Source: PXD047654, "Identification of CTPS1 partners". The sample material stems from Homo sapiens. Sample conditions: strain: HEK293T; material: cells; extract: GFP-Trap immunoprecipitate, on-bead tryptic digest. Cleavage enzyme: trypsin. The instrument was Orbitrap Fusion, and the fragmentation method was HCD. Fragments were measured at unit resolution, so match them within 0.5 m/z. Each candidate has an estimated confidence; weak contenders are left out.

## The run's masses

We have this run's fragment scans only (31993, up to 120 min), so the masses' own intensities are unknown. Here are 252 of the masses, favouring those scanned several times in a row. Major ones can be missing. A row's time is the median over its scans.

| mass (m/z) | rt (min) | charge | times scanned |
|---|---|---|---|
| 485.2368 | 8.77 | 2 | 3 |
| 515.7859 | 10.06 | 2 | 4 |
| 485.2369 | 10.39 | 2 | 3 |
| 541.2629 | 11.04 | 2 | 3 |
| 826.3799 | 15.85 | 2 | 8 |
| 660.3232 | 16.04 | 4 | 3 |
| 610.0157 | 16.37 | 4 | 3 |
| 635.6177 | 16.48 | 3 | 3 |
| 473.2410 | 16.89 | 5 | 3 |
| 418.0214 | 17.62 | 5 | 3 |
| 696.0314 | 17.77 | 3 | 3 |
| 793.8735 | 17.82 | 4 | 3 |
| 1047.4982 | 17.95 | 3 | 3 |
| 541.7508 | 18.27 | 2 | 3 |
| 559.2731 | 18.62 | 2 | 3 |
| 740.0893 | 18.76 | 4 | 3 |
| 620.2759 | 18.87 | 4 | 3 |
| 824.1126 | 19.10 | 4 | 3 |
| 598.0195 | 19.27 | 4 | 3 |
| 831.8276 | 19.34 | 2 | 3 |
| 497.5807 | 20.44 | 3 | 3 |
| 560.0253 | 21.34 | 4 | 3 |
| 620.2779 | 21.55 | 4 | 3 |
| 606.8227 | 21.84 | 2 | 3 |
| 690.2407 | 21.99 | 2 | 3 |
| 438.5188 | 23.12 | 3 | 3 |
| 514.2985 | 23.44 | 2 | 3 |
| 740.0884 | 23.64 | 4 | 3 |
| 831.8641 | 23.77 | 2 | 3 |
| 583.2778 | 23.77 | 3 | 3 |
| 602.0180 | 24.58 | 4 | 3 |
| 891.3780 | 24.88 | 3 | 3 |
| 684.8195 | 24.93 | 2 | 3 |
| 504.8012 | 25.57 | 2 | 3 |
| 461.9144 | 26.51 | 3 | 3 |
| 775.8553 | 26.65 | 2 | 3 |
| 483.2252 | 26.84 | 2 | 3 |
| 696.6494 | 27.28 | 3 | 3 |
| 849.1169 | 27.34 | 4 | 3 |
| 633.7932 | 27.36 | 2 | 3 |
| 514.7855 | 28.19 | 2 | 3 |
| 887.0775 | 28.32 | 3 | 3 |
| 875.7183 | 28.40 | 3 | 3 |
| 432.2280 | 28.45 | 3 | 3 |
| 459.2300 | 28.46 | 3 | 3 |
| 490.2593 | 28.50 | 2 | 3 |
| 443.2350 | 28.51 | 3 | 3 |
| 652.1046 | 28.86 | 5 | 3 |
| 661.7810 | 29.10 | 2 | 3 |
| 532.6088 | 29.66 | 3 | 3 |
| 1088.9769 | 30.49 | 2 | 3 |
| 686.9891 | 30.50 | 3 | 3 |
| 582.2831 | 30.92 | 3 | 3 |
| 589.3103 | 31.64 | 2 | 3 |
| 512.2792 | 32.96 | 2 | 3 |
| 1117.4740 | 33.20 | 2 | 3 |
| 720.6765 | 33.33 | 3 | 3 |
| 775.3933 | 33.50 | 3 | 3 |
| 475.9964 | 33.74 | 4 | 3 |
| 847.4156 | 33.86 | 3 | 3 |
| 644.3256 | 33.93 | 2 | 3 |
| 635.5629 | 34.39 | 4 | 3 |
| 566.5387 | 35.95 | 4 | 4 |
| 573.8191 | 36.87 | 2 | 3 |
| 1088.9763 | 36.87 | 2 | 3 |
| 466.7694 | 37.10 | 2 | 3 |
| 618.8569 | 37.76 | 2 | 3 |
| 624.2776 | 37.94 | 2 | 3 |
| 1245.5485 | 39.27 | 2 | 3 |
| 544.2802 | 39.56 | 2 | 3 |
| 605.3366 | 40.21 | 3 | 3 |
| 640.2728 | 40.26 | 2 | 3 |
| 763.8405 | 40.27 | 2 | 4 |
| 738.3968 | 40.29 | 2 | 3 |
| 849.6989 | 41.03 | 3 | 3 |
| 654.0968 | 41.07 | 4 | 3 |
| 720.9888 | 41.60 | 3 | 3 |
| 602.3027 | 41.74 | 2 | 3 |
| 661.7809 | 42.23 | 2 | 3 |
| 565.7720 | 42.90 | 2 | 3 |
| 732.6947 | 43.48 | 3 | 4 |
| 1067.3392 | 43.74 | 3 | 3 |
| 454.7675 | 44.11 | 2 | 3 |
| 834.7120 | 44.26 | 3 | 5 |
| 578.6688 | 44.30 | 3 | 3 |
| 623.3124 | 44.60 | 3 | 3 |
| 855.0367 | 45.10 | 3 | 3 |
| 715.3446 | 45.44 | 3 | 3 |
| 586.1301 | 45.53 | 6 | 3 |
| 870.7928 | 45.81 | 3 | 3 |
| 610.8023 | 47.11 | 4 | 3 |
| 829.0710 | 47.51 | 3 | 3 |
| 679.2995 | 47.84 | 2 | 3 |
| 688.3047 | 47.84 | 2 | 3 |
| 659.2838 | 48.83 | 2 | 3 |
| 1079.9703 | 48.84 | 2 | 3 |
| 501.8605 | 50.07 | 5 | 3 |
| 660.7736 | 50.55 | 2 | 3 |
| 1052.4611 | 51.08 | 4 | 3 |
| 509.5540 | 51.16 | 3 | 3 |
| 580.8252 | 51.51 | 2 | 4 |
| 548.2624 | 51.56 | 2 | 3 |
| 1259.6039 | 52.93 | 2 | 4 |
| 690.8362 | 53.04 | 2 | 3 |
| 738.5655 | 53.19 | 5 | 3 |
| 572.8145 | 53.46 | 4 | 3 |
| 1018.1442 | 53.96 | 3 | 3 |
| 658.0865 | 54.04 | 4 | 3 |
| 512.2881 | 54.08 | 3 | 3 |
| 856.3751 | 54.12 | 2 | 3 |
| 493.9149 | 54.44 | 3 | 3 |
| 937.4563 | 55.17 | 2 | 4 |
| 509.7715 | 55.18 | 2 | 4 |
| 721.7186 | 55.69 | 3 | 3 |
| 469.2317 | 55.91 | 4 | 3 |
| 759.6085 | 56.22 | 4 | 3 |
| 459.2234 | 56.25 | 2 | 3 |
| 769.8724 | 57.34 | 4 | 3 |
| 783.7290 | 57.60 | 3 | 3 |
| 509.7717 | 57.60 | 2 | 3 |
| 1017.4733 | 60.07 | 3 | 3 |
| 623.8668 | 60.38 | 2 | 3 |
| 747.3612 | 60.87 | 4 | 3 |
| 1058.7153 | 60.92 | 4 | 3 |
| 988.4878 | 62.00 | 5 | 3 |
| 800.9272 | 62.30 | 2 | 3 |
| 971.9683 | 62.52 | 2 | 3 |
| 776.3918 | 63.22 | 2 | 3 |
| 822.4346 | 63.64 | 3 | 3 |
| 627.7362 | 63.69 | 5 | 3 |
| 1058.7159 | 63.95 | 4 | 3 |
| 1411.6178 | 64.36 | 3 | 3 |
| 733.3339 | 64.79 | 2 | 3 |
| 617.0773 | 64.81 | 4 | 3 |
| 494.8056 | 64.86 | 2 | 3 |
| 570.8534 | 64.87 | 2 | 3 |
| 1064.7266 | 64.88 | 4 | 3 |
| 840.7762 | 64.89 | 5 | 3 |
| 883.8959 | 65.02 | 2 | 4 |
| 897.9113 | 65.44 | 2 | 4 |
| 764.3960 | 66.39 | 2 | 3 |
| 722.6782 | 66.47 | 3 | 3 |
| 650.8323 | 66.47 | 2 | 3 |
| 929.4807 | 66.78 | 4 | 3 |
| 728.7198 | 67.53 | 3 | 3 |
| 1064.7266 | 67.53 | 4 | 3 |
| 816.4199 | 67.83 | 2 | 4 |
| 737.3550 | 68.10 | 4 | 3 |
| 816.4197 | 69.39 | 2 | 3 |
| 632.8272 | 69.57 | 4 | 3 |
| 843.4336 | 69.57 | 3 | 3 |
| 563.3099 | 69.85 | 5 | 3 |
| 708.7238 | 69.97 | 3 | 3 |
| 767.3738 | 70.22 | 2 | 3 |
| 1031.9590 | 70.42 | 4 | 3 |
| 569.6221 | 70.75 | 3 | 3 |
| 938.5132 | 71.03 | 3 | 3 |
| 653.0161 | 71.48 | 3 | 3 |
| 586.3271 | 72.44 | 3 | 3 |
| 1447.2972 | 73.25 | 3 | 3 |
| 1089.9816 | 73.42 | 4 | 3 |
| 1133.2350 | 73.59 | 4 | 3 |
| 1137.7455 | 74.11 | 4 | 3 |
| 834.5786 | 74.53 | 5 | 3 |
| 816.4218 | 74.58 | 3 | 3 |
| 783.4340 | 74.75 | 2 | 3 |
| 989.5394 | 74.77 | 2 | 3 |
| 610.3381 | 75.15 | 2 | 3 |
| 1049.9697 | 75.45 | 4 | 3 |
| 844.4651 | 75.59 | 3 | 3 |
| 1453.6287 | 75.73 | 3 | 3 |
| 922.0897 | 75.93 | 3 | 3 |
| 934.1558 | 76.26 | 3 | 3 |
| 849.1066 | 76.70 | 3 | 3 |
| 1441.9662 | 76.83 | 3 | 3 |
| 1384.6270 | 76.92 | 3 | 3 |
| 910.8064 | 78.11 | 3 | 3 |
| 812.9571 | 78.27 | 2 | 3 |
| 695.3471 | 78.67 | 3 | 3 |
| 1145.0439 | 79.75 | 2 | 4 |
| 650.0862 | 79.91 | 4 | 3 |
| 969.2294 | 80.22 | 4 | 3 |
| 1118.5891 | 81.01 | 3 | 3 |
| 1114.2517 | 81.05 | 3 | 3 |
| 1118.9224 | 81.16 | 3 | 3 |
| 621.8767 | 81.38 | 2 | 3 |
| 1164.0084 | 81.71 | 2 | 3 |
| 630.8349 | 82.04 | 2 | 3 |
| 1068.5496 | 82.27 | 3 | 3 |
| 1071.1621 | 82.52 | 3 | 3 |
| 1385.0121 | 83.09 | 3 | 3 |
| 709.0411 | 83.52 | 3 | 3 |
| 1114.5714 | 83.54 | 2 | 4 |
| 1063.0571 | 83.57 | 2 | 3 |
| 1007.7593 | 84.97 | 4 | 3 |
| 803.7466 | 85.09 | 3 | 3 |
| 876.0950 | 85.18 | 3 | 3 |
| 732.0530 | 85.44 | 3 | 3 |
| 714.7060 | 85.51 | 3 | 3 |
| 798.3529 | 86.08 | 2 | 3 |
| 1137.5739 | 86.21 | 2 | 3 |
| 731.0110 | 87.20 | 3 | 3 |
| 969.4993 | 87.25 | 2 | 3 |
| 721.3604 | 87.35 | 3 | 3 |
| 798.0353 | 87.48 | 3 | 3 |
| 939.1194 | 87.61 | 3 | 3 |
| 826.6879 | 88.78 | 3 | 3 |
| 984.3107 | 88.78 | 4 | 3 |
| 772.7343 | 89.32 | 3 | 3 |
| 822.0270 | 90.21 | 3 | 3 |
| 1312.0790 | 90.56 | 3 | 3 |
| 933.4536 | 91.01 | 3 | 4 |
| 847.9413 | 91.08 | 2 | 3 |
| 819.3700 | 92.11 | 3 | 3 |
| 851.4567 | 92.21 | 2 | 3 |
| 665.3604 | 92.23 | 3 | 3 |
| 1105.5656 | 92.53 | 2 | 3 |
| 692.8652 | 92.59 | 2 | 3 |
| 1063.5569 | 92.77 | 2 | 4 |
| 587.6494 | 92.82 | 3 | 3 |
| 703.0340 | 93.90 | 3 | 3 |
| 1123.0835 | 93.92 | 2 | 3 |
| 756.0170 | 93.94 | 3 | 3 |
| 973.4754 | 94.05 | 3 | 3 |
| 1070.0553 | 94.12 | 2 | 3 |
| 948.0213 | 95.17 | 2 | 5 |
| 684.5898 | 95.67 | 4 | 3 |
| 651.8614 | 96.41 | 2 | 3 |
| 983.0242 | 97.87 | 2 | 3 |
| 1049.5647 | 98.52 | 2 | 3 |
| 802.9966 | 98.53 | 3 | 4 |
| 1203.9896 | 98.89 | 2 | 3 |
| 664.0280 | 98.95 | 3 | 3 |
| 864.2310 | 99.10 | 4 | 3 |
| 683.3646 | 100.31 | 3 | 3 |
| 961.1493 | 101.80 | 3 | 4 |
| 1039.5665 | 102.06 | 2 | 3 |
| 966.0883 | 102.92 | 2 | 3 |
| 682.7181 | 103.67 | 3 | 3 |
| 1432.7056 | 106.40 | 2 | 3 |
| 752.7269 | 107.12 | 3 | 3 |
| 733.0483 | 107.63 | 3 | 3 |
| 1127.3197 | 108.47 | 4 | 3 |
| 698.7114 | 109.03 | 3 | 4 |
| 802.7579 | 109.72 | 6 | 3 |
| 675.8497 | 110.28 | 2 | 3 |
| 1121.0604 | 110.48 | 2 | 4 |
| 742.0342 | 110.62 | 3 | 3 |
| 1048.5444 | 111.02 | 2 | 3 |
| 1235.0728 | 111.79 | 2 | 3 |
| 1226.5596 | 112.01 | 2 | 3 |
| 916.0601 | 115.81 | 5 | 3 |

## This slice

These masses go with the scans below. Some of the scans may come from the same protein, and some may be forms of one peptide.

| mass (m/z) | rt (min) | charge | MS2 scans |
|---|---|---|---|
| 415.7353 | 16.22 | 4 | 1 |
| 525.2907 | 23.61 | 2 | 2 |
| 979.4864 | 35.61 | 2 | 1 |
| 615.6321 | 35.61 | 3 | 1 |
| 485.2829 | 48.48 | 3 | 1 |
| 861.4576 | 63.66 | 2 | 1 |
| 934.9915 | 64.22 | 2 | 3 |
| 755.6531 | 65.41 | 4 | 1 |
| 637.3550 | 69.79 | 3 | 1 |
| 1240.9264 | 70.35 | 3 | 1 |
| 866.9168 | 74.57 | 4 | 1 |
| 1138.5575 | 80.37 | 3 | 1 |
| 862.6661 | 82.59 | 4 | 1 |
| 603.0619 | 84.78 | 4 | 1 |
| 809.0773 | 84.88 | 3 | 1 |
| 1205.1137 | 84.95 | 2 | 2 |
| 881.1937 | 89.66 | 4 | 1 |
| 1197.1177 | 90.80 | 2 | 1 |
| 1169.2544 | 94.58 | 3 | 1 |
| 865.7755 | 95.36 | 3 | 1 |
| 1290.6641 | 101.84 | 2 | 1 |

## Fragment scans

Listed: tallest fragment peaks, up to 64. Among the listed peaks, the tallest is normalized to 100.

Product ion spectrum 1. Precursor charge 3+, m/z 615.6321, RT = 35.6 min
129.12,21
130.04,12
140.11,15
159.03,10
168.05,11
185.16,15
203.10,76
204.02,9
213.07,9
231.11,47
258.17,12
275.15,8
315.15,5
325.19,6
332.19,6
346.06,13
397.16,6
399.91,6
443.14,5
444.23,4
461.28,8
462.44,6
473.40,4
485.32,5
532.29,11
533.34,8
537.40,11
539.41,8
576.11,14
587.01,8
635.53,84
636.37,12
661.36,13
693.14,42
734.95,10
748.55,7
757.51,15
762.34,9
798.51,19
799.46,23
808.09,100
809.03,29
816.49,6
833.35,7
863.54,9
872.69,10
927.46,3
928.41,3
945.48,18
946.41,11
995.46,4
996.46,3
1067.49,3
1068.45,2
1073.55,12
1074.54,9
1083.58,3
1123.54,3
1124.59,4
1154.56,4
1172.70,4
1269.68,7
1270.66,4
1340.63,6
Fragment assignments: 275.15: y2 | 461.28: y3 | 532.29: y4 | 661.36: y5 | 798.51: y6 | 399.91: y6++ | 945.48: y7 | 473.40: y7++ | 1073.55: y8 | 537.40: y8++ | 1172.70: y9 | 587.01: y9++ | 1269.68: y10 | 635.53: y10++ | 757.51: y12++ | 808.09: y13++ | 872.69: y14++ | 231.11: b2 | 332.19: b3 | 129.12: y1-H2O | 258.17: y2-NH3 | 927.46: y7-H2O | 928.41: y7-NH3 | 748.55: y12-H2O++ | 863.54: y14-H2O++ | 213.07: b2-H2O | 443.14: b4-H2O | 203.10: a2 | 576.11: b5 or y14-H2O+++ | 693.14: y11++ or b12++ | 159.03: Imm-W | 946.41: y7 13C | 1074.54: y8 13C | 1270.66: y10 13C
First choice: TETEDPVKFHEAWQK (0.99)
From: CTP synthase 2 (CTPS2, Q9NRF8)

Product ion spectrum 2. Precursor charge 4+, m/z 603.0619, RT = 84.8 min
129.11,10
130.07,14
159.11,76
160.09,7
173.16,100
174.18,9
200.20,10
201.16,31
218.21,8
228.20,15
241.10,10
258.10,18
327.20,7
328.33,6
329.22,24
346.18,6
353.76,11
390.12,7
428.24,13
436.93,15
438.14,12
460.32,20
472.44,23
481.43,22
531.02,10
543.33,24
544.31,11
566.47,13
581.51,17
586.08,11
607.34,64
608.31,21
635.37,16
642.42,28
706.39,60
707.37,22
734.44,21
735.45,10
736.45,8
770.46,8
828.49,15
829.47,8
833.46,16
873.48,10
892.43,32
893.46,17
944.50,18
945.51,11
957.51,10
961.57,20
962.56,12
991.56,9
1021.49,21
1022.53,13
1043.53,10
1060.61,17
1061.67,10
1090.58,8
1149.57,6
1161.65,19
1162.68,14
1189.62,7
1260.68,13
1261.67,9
Fragment assignments: 218.21: y2 | 346.18: y3 | 460.32: y4 | 607.34: y5 | 706.39: y6 | 353.76: y6++ | 892.43: y7 | 1021.49: y8 | 1149.57: y9 | 991.56: y17++ | 770.46: y20+++ | 201.16: b2 | 329.22: b3 | 428.24: b4 | 1090.58: b10 | 1161.65: b11 | 581.51: b11++ | 1260.68: b12 | 129.11: y1-H2O | 130.07: y1-NH3 | 200.20: y2-H2O | 957.51: b9-H2O | 173.16: a2 | 159.11: Imm-W | 608.31: y5 13C | 707.37: y6 13C | 1022.53: y8 13C | 1162.68: b11 13C | 1261.67: b12 13C
First choice: TVQVVPHITDAVQEWVM[+15.9949]NQAK (0.99)
From: CTP synthase 2 (CTPS2, Q9NRF8)

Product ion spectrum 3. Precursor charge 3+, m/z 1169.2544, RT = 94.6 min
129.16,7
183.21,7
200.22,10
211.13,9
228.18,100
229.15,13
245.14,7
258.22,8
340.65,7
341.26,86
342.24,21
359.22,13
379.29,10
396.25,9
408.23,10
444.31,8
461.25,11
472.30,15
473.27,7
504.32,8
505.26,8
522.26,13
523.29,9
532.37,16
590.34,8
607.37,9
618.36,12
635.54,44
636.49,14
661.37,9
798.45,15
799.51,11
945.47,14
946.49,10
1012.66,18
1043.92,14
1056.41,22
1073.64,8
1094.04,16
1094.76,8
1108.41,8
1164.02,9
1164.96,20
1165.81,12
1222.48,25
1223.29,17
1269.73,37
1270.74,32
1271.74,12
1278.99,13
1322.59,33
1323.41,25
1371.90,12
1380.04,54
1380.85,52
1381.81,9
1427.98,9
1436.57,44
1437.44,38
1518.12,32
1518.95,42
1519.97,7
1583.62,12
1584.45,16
Against scan 1, the neutral mass is about 1660.87 Da heavier. Shared peaks include that scan's y3, y4, y5, y6, y7, y8 and y10.
Fragment assignments: 461.25: y3 | 532.37: y4 | 661.37: y5 | 798.45: y6 | 945.47: y7 | 1073.64: y8 | 1269.73: y10 | 1043.92: y17++ | 1108.41: y18++ | 1164.96: y19++ | 1222.48: y20++ | 1278.99: y21++ | 1322.59: y22++ | 1380.04: y23++ | 1436.57: y24++ | 1518.12: y25++ | 1583.62: y26++ | 228.18: b2 | 341.26: b3 | 472.30: b4 | 129.16: y1-H2O | 258.22: y2-NH3 | 211.13: b2-NH3 | 618.36: b5-NH3 | 200.22: a2 | 607.37: a5 | 635.54: y10++ or b5 | 1270.74: y10 13C
First choice: LNLMYIDSIDLEKITETEDPVKFHEAWQK (0.99)
From: CTP synthase 2 (CTPS2, Q9NRF8)

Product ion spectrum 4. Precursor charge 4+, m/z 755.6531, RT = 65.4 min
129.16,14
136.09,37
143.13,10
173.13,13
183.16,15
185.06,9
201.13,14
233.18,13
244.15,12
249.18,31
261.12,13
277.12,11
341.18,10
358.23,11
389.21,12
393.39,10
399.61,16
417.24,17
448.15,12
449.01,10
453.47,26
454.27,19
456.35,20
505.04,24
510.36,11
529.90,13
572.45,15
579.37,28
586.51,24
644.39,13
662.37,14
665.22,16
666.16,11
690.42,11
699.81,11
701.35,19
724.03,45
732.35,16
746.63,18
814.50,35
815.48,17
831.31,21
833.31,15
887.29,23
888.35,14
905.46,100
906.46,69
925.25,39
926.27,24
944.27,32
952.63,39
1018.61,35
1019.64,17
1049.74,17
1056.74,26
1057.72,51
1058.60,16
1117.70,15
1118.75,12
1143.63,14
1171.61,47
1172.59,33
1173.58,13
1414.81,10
Fragment assignments: 244.15: y2 | 579.37: y5 | 905.46: y8 | 453.47: y8++ | 1018.61: y9 | 1117.70: y10 | 1414.81: y13 | 925.25: y17++ | 201.13: b2 | 417.24: b4 | 701.35: b6 | 814.50: b7 | 456.35: b8++ | 505.04: b9++ | 1171.61: b10 | 586.51: b10++ | 129.16: y1-H2O | 690.42: y6-NH3 | 183.16: b2-H2O | 389.21: a4 | 1143.63: a10 | 173.13: a2 or y3++ | 136.09: Imm-Y | 815.48: b7 13C | 906.46: y8 13C | 1019.64: y9 13C | 1118.75: y10 13C | 1172.59: b10 13C
First choice: LSTDQRLPPYPYSSPSLVLPTQPHTPK (0.99)
From: CREB-regulated transcription coactivator 2 (CRTC2, Q53ET0)

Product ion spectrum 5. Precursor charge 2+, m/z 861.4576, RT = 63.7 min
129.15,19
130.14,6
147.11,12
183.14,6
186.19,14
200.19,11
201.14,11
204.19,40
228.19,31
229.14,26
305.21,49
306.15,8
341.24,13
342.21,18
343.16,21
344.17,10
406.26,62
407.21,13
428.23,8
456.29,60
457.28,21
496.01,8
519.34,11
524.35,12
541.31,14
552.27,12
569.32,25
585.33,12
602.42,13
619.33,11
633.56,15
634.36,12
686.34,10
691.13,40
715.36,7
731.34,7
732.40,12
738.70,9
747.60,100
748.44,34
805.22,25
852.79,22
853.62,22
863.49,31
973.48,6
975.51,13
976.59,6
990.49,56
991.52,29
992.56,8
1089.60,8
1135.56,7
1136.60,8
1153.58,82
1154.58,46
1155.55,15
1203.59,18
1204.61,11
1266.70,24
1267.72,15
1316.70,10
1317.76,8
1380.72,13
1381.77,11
Fragment assignments: 147.11: y1 | 204.19: y2 | 305.21: y3 | 406.26: y4 | 519.34: y5 | 990.49: y9 | 496.01: y9++ | 1153.58: y10 | 1266.70: y11 | 1380.72: y12 | 691.13: y12++ | 805.22: y14++ | 229.14: b2 | 342.21: b3 | 456.29: b4 | 569.32: b5 | 732.40: b6 | 975.51: b8 | 1089.60: b9 | 1203.59: b10 | 602.42: b10++ | 1316.70: b11 | 129.15: y1-H2O | 186.19: y2-H2O | 973.48: y9-NH3 | 1135.56: y10-H2O | 1136.60: y10-NH3 | 552.27: b5-NH3 | 715.36: b6-NH3 | 201.14: a2 | 428.23: a4 | 541.31: a5 | 747.60: y13++ or y7 | 852.79: parent-H2O++ | 407.21: y4 13C | 457.28: b4 13C | 976.59: b8 13C | 991.52: y9 13C | 1154.58: y10 13C | 1204.61: b10 13C | 1267.72: y11 13C | 1317.76: b11 13C | 1381.77: y12 13C
First choice: LDINLYKDNNITTGK (0.99)
From: CTP synthase 2 (CTPS2, Q9NRF8)

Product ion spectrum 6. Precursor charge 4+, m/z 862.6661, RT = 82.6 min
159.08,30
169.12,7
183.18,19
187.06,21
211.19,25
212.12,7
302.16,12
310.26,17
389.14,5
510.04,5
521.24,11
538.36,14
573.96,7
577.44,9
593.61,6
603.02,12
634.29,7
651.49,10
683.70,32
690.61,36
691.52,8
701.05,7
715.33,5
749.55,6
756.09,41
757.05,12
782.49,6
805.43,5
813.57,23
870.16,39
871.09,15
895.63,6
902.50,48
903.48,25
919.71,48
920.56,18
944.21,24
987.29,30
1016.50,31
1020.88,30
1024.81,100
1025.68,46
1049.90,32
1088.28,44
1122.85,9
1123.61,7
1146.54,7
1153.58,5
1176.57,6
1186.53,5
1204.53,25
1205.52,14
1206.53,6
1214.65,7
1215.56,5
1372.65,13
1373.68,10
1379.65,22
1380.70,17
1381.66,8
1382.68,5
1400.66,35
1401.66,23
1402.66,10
Fragment assignments: 521.24: y5 | 634.29: y6 | 805.43: y8 | 902.50: y9 | 1016.50: y10 | 1153.58: y11 | 577.44: y11++ | 1379.65: y13 | 690.61: y13++ | 756.09: y14++ | 813.57: y15++ | 870.16: y16++ | 919.71: y17++ | 1024.81: y19++ | 683.70: y19+++ | 1122.85: y21++ | 944.21: y26+++ | 1020.88: y28+++ | 1049.90: y29+++ | 1088.28: y30+++ | 187.06: b2 | 302.16: b3 | 389.14: b4 | 310.26: b6++ | 1204.53: b11 | 603.02: b11++ | 651.49: b12++ | 1400.66: b13 | 701.05: b13++ | 749.55: b14++ | 169.12: b2-H2O | 1186.53: b11-H2O | 159.08: a2 | 1176.57: a11 | 1372.65: a13 | 903.48: y9 13C | 1205.52: b11 13C | 1380.70: y13 13C | 1401.66: b13 13C
First choice: DADSTEFRPNAPVPLVIDMPEHNPGNLGGTMR (0.99)
From: CTP synthase 2 (CTPS2, Q9NRF8)

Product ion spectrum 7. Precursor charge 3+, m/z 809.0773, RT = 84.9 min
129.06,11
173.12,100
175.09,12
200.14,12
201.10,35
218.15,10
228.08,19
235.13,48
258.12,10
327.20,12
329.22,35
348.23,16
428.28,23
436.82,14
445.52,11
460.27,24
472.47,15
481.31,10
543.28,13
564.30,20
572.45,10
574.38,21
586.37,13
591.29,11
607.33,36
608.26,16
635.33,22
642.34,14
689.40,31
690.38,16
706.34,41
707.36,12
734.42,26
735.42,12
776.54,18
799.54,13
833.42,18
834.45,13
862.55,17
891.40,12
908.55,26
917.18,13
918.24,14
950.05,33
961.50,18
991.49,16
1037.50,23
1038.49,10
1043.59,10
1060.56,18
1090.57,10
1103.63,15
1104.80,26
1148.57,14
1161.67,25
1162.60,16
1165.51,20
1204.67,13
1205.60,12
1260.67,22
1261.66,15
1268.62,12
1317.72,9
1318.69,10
Compared with scan 2, this peptide measures about 15.99 Da heavier. The peaks in common include that scan's b2, b3, b4, b10, b11, b12, y2 and y4. Moved by the same mass: that scan's y7 to 908.55, y8 to 1037.50, y9 to 1165.51.
Fragment assignments: 218.15: y2 | 460.27: y4 | 591.29: y5 | 690.38: y6 | 908.55: y7 | 1037.50: y8 | 1165.51: y9 | 776.54: y13++ | 950.05: y16++ | 201.10: b2 | 329.22: b3 | 428.28: b4 | 1090.57: b10 | 1161.67: b11 | 1260.67: b12 | 918.24: b16++ | 1104.80: b19++ | 200.14: y2-H2O | 891.40: y7-NH3 | 1148.57: y9-NH3 | 607.33: b6-NH3 | 572.45: b11-H2O++ | 173.12: a2 | 608.26: b6-NH3 13C | 1038.49: y8 13C | 1261.66: b12 13C
First choice: TVQVVPHITDAVQEW[+31.9898]VMNQAK (0.90)
From: CTP synthase 2 (CTPS2, Q9NRF8)

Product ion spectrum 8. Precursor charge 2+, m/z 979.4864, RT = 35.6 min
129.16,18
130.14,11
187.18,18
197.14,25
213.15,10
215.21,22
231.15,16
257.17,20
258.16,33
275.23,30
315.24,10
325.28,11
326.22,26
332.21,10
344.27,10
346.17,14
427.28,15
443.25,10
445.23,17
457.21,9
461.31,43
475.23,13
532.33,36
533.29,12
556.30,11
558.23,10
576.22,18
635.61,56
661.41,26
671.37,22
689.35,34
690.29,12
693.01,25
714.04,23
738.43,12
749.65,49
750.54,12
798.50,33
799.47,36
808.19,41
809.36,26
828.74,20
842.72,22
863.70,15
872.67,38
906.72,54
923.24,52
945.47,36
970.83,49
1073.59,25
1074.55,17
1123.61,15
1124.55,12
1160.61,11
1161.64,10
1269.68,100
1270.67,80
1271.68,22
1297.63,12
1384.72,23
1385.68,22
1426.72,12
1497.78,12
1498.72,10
Relative to scan 1, the neutral mass is about 113.08 Da heavier. The peaks in common include that scan's y5, y6, y7, y8, y10, y10++, y13++ and y14++. Shifted by that mass: scan 1's b2 to 344.27 (b3 here), b3 to 445.23 (b4 here).
Fragment assignments: 275.23: y2 | 461.31: y3 | 532.33: y4 | 661.41: y5 | 798.50: y6 | 945.47: y7 | 1073.59: y8 | 1269.68: y10 | 635.61: y10++ | 1384.72: y11 | 693.01: y11++ | 808.19: y13++ | 872.67: y14++ | 923.24: y15++ | 215.21: b2 | 344.27: b3 | 445.23: b4 | 689.35: b6 | 1160.61: b10 | 1297.63: b11 | 1426.72: b12 | 714.04: b12++ | 1497.78: b13 | 749.65: b13++ | 906.72: b15++ | 129.16: y1-H2O | 257.17: y2-H2O | 258.16: y2-NH3 | 443.25: y3-H2O | 197.14: b2-H2O | 326.22: b3-H2O | 427.28: b4-H2O | 556.30: b5-H2O | 671.37: b6-H2O | 187.18: a2 | 970.83: parent-H2O++ | 533.29: y4 13C | 690.29: b6 13C | 1074.55: y8 13C | 1161.64: b10 13C | 1270.67: y10 13C | 1385.68: y11 13C | 1498.72: b13 13C
First choice: ITETEDPVKFHEAWQK (0.99)
From: CTP synthase 2 (CTPS2, Q9NRF8)

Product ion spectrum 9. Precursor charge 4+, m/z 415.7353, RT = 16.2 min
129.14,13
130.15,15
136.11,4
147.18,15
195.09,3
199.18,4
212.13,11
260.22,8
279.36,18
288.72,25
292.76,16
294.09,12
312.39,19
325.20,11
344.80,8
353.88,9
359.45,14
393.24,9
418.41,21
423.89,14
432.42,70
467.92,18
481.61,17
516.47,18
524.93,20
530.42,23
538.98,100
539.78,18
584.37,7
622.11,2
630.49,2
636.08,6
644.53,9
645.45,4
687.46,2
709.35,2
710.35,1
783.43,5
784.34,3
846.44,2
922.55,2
Fragment assignments: 147.18: y1 | 260.22: y2 | 584.37: y5 | 292.76: y5++ | 294.09: b2 | 432.42: b6++ | 288.72: b6+++ | 481.61: b7++ | 538.98: b8++ | 644.53: b10++ | 467.92: b11+++ | 129.14: y1-H2O | 130.15: y1-NH3
First choice: HRHRFEVNPNLIK (0.99)
From: CTP synthase 2 (CTPS2, Q9NRF8)

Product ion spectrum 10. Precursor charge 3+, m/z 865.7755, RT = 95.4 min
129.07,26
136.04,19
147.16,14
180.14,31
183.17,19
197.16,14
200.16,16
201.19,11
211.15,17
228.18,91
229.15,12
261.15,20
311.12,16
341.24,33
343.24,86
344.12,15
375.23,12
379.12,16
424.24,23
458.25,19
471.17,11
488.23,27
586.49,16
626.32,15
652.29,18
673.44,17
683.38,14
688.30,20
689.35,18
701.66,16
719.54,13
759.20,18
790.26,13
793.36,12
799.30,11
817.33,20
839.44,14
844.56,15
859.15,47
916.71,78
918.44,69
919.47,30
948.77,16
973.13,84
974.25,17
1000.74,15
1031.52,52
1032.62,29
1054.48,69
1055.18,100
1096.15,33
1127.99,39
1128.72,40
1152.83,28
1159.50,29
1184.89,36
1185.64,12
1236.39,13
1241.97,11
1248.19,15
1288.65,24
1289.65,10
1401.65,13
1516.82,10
Relative to scan 3, this peptide measures about 910.44 Da lighter. The peaks in common include scan 3's b2 and b3. Moved by the same mass, divided by the ion's charge: scan 3's y26++ to 1127.99 (y19++ here).
Fragment assignments: 147.16: y1 | 343.24: y3 | 458.25: y4 | 688.30: y6 | 817.33: y7 | 918.44: y8 | 1031.52: y9 | 1159.50: y10 | 1288.65: y11 | 1401.65: y12 | 701.66: y12++ | 1516.82: y13 | 759.20: y13++ | 859.15: y15++ | 916.71: y16++ | 973.13: y17++ | 1054.48: y18++ | 1127.99: y19++ | 1184.89: y20++ | 790.26: y20+++ | 1241.97: y21++ | 228.18: b2 | 341.24: b3 | 488.23: b4 | 839.44: b14++ | 129.07: y1-H2O | 799.30: y7-H2O | 211.15: b2-NH3 | 471.17: b4-NH3 | 200.16: a2 | 136.04: Imm-Y | 919.47: y8 13C | 1032.62: y9 13C
First choice: LNLM[+15.9949]YIDSIDLEKITETEDPVK (0.99)
From: CTP synthase 2 (CTPS2, Q9NRF8)

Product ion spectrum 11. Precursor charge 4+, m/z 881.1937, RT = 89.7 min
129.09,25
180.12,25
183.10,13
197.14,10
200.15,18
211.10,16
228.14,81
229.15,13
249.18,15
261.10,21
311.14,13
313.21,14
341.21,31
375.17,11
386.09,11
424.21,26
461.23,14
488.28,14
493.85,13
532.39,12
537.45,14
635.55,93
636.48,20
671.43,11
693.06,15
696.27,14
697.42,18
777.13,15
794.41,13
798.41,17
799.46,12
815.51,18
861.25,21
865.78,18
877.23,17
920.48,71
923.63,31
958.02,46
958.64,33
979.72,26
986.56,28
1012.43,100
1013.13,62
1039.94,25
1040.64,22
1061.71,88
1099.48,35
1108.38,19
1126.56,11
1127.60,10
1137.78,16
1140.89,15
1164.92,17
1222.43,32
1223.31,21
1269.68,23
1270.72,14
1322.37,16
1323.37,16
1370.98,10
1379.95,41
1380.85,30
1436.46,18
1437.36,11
Relative to scan 3, this peptide measures about 16.00 Da heavier. Recurring here: scan 3's y6, y10, y18++, y19++, y20++, y22++, y23++ and y24++. Shifted by that mass: that scan's b4 to 488.28.
Fragment assignments: 461.23: y3 | 532.39: y4 | 798.41: y6 | 537.45: y8++ | 1269.68: y10 | 635.55: y10++ | 693.06: y11++ | 979.72: y16++ | 696.27: y17+++ | 1108.38: y18++ | 1164.92: y19++ | 777.13: y19+++ | 1222.43: y20++ | 1322.37: y22++ | 1379.95: y23++ | 920.48: y23+++ | 1436.46: y24++ | 958.02: y24+++ | 1012.43: y25+++ | 228.14: b2 | 341.21: b3 | 488.28: b4 | 129.09: y1-H2O | 211.10: b2-NH3 | 200.15: a2 | 313.21: a3 | 1270.72: y10 13C
First choice: LNLM[+15.9949]YIDSIDLEKITETEDPVKFHEAWQK (0.99)
From: CTP synthase 2 (CTPS2, Q9NRF8)

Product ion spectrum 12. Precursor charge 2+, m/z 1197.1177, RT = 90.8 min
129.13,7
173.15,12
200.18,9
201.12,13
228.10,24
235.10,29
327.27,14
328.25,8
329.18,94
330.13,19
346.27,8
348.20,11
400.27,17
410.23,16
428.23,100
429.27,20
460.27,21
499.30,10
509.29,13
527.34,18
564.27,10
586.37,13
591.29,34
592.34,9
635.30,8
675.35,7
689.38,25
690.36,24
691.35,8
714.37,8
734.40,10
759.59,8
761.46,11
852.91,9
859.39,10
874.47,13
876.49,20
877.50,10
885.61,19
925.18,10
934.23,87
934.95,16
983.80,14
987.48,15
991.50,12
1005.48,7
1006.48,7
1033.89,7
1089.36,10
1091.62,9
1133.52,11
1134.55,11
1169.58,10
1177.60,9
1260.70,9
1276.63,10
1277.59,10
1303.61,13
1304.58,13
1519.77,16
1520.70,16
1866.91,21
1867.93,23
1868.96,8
Against scan 2, this peptide measures about 16.00 Da lighter. Recurring here: scan 2's b2, b3, b4, b12, y3 and y4. Moved by the same mass: that scan's y5 to 591.29, y6 to 690.36, y7 to 876.49, y8 to 1005.48, y9 to 1133.52.
Fragment assignments: 346.27: y3 | 460.27: y4 | 591.29: y5 | 690.36: y6 | 876.49: y7 | 1005.48: y8 | 1133.52: y9 | 1303.61: y11 | 1519.77: y13 | 885.61: y15++ | 1866.91: y16 | 934.23: y16++ | 983.80: y17++ | 201.12: b2 | 329.18: b3 | 428.23: b4 | 527.34: b5 | 761.46: b7 | 874.47: b8 | 1260.70: b12 | 759.59: b14++ | 129.13: y1-H2O | 200.18: y2-H2O | 859.39: y7-NH3 | 987.48: y8-H2O | 410.23: b4-H2O | 509.29: b5-H2O | 173.15: a2 | 400.27: a4 | 499.30: a5 | 429.27: b4 13C | 592.34: y5 13C | 691.35: y6 13C | 877.50: y7 13C | 1304.58: y11 13C | 1520.70: y13 13C | 1867.93: y16 13C
First choice: TVQVVPHITDAVQEWVMNQAK (0.99)
From: CTP synthase 2 (CTPS2, Q9NRF8)

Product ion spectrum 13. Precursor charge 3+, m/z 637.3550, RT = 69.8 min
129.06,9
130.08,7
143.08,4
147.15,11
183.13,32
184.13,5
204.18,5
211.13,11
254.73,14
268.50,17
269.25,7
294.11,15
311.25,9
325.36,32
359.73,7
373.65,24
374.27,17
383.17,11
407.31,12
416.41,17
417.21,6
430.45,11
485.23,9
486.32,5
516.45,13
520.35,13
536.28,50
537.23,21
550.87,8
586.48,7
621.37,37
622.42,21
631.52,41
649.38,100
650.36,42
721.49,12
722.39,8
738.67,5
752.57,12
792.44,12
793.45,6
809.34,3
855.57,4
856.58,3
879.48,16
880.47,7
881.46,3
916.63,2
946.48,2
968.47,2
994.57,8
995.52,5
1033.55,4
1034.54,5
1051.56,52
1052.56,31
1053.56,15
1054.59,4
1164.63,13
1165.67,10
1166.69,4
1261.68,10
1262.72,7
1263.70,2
Fragment assignments: 147.15: y1 | 294.11: y2 | 407.31: y3 | 204.18: y3++ | 520.35: y4 | 721.49: y6 | 792.44: y7 | 879.48: y8 | 994.57: y9 | 1051.56: y10 | 1164.63: y11 | 1261.68: y12 | 536.28: b4 | 649.38: b5 | 325.36: b5++ | 430.45: b7++ | 916.63: b8 | 516.45: b9++ | 752.57: b14++ | 129.06: y1-H2O | 1033.55: y10-H2O | 1034.54: y10-NH3 | 550.87: b10-H2O++ | 586.48: b11-H2O++ | 621.37: a5 | 373.65: b6++ or b10+++ | 537.23: b4 13C | 650.36: b5 13C | 793.45: y7 13C | 880.47: y8 13C | 995.52: y9 13C | 1052.56: y10 13C | 1165.67: y11 13C | 1262.72: y12 13C
First choice: ERLHLPIGDSASNLLFK (0.98)
From: CTP synthase 2 (CTPS2, Q9NRF8)

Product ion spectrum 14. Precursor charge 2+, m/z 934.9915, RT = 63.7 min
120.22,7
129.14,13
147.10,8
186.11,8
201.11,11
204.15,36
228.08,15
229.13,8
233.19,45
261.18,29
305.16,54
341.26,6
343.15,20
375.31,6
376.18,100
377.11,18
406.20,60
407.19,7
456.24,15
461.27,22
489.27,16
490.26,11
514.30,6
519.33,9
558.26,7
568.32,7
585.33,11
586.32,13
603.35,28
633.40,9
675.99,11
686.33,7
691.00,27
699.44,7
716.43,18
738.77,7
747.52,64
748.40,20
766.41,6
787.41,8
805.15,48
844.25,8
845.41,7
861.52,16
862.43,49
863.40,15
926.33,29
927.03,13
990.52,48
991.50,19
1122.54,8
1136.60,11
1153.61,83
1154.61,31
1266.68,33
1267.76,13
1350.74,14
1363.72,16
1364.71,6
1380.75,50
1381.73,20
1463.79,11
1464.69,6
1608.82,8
Relative to scan 5, this peptide measures about 147.07 Da heavier. Recurring here: that scan's y4, y5, y9, y10, y11, y12, y12++ and y14++. Shifted by that mass: scan 5's b2 to 376.18 (b3 here), b3 to 489.27 (b4 here), b4 to 603.35 (b5 here), b5 to 716.43 (b6 here), b8 to 1122.54 (b9 here).
Fragment assignments: 147.10: y1 | 204.15: y2 | 305.16: y3 | 406.20: y4 | 519.33: y5 | 633.40: y6 | 862.43: y8 | 990.52: y9 | 1153.61: y10 | 1266.68: y11 | 1380.75: y12 | 691.00: y12++ | 1608.82: y14 | 805.15: y14++ | 261.18: b2 | 376.18: b3 | 489.27: b4 | 603.35: b5 | 716.43: b6 | 1122.54: b9 | 1350.74: b11 | 675.99: b11++ | 1463.79: b12 | 129.14: y1-H2O | 186.11: y2-H2O | 1136.60: y10-NH3 | 568.32: y10-H2O++ | 1363.72: y12-NH3 | 585.33: b5-H2O | 586.32: b5-NH3 | 699.44: b6-NH3 | 233.19: a2 | 461.27: a4 | 747.52: y7 or y13++ | 861.52: b7-H2O or y15++ | 926.33: parent-H2O++ | 377.11: b3 13C | 407.19: y4 13C | 863.40: y8 13C | 991.50: y9 13C | 1154.61: y10 13C | 1267.76: y11 13C | 1364.71: y12-NH3 13C | 1381.73: y12 13C | 1464.69: b12 13C
First choice: FLDINLYKDNNITTGK (0.99)
From: CTP synthase 2 (CTPS2, Q9NRF8)

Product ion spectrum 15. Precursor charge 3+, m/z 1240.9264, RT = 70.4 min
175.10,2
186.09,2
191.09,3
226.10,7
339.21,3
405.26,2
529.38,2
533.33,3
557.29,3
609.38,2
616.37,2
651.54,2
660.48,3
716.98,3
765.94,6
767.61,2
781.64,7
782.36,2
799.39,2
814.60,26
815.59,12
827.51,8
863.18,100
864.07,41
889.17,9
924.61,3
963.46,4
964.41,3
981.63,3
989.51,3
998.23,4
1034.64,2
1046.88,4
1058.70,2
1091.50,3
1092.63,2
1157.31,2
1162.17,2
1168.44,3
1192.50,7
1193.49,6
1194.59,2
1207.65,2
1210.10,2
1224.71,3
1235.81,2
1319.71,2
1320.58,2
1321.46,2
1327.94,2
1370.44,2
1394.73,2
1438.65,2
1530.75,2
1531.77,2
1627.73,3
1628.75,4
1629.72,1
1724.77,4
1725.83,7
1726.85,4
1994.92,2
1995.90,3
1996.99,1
Fragment assignments: 175.10: y1 | 1168.44: y34+++ | 557.29: b5 | 827.51: b8 | 924.61: b9 | 981.63: b10 | 1207.65: b12 | 1994.92: b20 | 998.23: b20++ | 1046.88: b21++ | 1438.65: y28-H2O++ | 963.46: b10-H2O | 191.09: a2
First choice: AFPQLGGRPGPEGEGSLESQPPPLQTQACPESSCLR (0.90)
From: Protein HEXIM1 (HEXIM1, O94992)

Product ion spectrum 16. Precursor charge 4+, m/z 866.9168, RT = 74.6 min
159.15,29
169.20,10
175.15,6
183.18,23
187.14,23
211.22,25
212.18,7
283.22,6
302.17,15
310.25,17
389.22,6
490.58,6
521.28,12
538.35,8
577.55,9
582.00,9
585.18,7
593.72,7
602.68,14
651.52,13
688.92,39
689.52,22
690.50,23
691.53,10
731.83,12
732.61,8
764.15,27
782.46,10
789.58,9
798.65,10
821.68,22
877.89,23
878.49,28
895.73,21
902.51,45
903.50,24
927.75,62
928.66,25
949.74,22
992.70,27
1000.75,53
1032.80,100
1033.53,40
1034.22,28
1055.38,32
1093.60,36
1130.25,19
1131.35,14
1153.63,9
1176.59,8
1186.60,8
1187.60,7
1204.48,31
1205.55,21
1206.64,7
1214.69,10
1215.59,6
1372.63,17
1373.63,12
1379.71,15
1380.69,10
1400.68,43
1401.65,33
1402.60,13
Fragment assignments: 175.15: y1 | 521.28: y5 | 902.51: y9 | 1153.63: y11 | 577.55: y11++ | 1379.71: y13 | 690.50: y13++ | 764.15: y14++ | 821.68: y15++ | 877.89: y16++ | 927.75: y17++ | 1032.80: y19++ | 688.92: y19+++ | 1093.60: y30+++ | 187.14: b2 | 302.17: b3 | 310.25: b6++ | 1204.48: b11 | 651.52: b12++ | 1400.68: b13 | 1000.75: b28+++ | 1186.60: b11-H2O | 1034.22: b19-H2O++ | 159.15: a2 | 1176.59: a11 | 1372.63: a13 | 903.50: y9 13C | 1205.55: b11 13C | 1380.69: y13 13C | 1401.65: b13 13C
First choice: DADSTEFRPNAPVPLVIDM[+15.9949]PEHNPGNLGGTMR as its M+1 isotope (0.98)
From: CTP synthase 2 (CTPS2, Q9NRF8)

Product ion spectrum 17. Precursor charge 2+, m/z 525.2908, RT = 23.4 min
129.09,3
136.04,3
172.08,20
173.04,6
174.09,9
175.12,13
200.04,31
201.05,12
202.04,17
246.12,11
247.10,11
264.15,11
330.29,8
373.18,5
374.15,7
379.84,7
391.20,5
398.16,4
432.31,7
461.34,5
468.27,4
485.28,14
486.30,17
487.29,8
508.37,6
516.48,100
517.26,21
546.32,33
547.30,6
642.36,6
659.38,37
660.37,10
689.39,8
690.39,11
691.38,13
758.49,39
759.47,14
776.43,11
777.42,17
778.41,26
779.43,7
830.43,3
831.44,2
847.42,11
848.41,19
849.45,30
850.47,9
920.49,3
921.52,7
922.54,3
Fragment assignments: no assignments
First choice: unidentified

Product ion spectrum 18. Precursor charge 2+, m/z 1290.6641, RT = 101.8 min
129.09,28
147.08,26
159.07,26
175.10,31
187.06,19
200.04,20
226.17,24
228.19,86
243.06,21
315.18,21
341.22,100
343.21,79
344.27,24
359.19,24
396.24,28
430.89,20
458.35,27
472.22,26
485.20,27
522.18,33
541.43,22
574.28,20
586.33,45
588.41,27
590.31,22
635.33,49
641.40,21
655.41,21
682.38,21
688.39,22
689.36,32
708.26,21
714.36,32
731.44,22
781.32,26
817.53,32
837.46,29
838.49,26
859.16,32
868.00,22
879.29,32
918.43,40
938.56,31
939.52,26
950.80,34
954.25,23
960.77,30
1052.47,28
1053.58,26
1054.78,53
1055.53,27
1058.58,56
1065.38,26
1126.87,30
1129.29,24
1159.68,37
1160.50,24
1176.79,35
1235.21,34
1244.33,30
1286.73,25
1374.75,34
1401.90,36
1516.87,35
Fragment assignments: 147.08: y1 | 343.21: y3 | 458.35: y4 | 688.39: y6 | 817.53: y7 | 918.43: y8 | 1159.68: y10 | 1401.90: y12 | 1516.87: y13 | 859.16: y15++ | 1054.78: y18++ | 1176.79: y20++ | 228.19: b2 | 341.22: b3 | 472.22: b4 | 635.33: b5 | 129.09: y1-H2O | 731.44: b6-NH3 | 200.04: a2 | 1160.50: y10 13C
First choice: LNLMYIDSIDLEKITETEDPVK as its M+1 isotope (0.99)
From: CTP synthase 2 (CTPS2, Q9NRF8)

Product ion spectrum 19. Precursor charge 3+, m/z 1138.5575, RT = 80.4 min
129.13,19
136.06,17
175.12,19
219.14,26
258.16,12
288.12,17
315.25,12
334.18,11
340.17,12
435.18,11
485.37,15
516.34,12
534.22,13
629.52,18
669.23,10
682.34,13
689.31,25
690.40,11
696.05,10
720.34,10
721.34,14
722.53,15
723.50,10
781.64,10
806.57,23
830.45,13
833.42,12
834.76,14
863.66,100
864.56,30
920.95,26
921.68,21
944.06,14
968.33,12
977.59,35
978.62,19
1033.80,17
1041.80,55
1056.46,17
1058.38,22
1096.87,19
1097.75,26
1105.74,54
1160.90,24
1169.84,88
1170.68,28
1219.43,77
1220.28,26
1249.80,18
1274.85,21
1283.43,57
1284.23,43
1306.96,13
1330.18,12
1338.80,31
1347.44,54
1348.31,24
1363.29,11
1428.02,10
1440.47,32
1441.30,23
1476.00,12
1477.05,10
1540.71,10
Fragment assignments: 175.12: y1 | 629.52: y11++ | 722.53: y13++ | 806.57: y15++ | 834.76: y16++ | 863.66: y17++ | 920.95: y18++ | 977.59: y19++ | 1041.80: y20++ | 1105.74: y21++ | 1169.84: y22++ | 1219.43: y23++ | 1283.43: y24++ | 1347.44: y25++ | 1440.47: y26++ | 1540.71: y28++ | 334.18: b3 | 534.22: b5 | 720.34: b6 | 1274.85: y24-H2O++ | 1338.80: y25-H2O++ | 516.34: b5-H2O | 830.45: b7-H2O | 219.14: a2 | 435.18: a4 | 136.06: Imm-Y
First choice: FVSEAWQQVQ[+0.9840]QQLDGGPAGEGGPRPVQYVER (0.30); or FVSEAWQQVQQQ[+0.9840]LDGGPAGEGGPRPVQYVER (0.30); or FVSEAWQQVQQ[+0.9840]QLDGGPAGEGGPRPVQYVER (0.25); or FVSEAWQQ[+0.9840]VQQQLDGGPAGEGGPRPVQYVER (0.05)
Same sequence; the site is what is uncertain.
From: MAPK regulated corepressor interacting protein 2 (MCRIP2, Q9BUT9)

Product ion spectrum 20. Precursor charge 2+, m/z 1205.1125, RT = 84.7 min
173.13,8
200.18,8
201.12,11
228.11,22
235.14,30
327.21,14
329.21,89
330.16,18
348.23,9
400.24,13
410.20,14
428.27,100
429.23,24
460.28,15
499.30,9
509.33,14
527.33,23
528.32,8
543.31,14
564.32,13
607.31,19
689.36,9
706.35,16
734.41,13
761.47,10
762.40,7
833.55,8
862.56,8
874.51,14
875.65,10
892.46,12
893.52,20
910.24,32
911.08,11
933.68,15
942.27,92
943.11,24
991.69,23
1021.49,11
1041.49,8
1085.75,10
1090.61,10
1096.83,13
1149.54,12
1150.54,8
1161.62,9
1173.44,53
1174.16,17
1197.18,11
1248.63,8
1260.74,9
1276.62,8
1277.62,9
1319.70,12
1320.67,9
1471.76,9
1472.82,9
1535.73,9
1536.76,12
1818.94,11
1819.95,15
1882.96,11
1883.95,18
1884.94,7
Same neutral mass as scan 2, at another charge and at about the same time. Recurring here: that scan's b11, b12, y4, y6, y7, y8, y9 and y17++.
Fragment assignments: 460.28: y4 | 706.35: y6 | 892.46: y7 | 1021.49: y8 | 1149.54: y9 | 1248.63: y10 | 1319.70: y11 | 1535.73: y13 | 1882.96: y16 | 942.27: y16++ | 991.69: y17++ | 1041.49: y18++ | 201.12: b2 | 329.21: b3 | 428.27: b4 | 527.33: b5 | 761.47: b7 | 874.51: b8 | 1090.61: b10 | 1161.62: b11 | 1260.74: b12 | 200.18: y2-H2O | 689.36: y6-NH3 | 410.20: b4-H2O | 509.33: b5-H2O | 173.13: a2 | 400.24: a4 | 499.30: a5 | 607.31: y5 or b6-NH3 | 429.23: b4 13C | 528.32: b5 13C | 1150.54: y9 13C | 1320.67: y11 13C
First choice: TVQVVPHITDAVQEWVM[+15.9949]NQAK (0.99)
From: CTP synthase 2 (CTPS2, Q9NRF8)

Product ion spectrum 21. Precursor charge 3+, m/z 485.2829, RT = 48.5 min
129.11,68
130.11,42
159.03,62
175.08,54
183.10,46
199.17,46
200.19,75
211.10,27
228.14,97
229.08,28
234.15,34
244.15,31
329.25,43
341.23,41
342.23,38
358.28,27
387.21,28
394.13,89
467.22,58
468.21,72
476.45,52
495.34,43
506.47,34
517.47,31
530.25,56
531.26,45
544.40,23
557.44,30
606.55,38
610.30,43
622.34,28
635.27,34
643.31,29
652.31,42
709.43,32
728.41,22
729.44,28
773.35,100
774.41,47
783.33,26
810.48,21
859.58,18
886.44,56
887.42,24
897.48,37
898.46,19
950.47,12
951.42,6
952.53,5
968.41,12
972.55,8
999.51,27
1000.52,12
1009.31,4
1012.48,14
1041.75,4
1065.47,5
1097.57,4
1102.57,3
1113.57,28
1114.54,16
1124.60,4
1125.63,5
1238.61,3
Fragment assignments: 773.35: y7 | 387.21: y7++ | 886.44: y8 | 999.51: y9 | 341.23: b6++ | 968.41: b9 | 1097.57: b10 | 129.11: y1-H2O | 211.10: b2-H2O | 950.47: b9-H2O | 774.41: y7 13C | 887.42: y8 13C | 951.42: b9-H2O 13C | 1000.52: y9 13C
First choice: MPLLLLGETEPLK (0.99)
From: SH3 domain-binding glutamic acid-rich protein (SH3BGR, P55822)

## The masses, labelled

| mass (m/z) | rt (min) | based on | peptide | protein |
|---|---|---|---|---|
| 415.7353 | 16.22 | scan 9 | HRHRFEVNPNLIK | CTPS2 |
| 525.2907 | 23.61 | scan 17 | unknown | - |
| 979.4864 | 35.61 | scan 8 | ITETEDPVKFHEAWQK | CTPS2 |
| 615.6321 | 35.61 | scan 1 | TETEDPVKFHEAWQK | CTPS2 |
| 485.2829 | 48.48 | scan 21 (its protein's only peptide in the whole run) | MPLLLLGETEPLK | SH3BGR (rests on one peptide) |
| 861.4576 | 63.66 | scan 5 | LDINLYKDNNITTGK | CTPS2 |
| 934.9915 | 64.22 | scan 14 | FLDINLYKDNNITTGK | CTPS2 |
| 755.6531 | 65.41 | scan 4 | LSTDQRLPPYPYSSPSLVLPTQPHTPK | CRTC2 |
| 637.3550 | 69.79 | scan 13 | ERLHLPIGDSASNLLFK | CTPS2 |
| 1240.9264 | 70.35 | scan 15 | AFPQLGGRPGPEGEGSLESQPPPLQTQACPESSCLR | HEXIM1 |
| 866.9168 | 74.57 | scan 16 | DADSTEFRPNAPVPLVIDM[+15.9949]PEHNPGNLGGTMR as its M+1 isotope | CTPS2 |
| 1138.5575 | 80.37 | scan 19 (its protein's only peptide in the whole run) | FVSEAWQQVQ[+0.9840]QQLDGGPAGEGGPRPVQYVER (site uncertain) | MCRIP2 (rests on one peptide) |
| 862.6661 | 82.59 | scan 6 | DADSTEFRPNAPVPLVIDMPEHNPGNLGGTMR | CTPS2 |
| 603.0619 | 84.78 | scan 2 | TVQVVPHITDAVQEWVM[+15.9949]NQAK | CTPS2 |
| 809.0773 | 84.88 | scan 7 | TVQVVPHITDAVQEW[+31.9898]VMNQAK | CTPS2 |
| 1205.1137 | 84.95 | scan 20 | TVQVVPHITDAVQEWVM[+15.9949]NQAK | CTPS2 |
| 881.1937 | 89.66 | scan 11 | LNLM[+15.9949]YIDSIDLEKITETEDPVKFHEAWQK | CTPS2 |
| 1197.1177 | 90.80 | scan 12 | TVQVVPHITDAVQEWVMNQAK | CTPS2 |
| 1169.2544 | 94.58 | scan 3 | LNLMYIDSIDLEKITETEDPVKFHEAWQK | CTPS2 |
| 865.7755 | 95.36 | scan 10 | LNLM[+15.9949]YIDSIDLEKITETEDPVK | CTPS2 |
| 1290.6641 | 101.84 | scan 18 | LNLMYIDSIDLEKITETEDPVK as its M+1 isotope | CTPS2 |

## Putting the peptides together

- Scans 1, 2, 3, 5, 6, 7, 8, 9, 10, 11, 12, 13, 14, 16, 18 and 20: 10 peptides of CTP synthase 2 (CTPS2, Q9NRF8). These scans cover residues 77-92, 110-130, 268-284, 332-360, 418-449 and 478-490 of its 586 residues.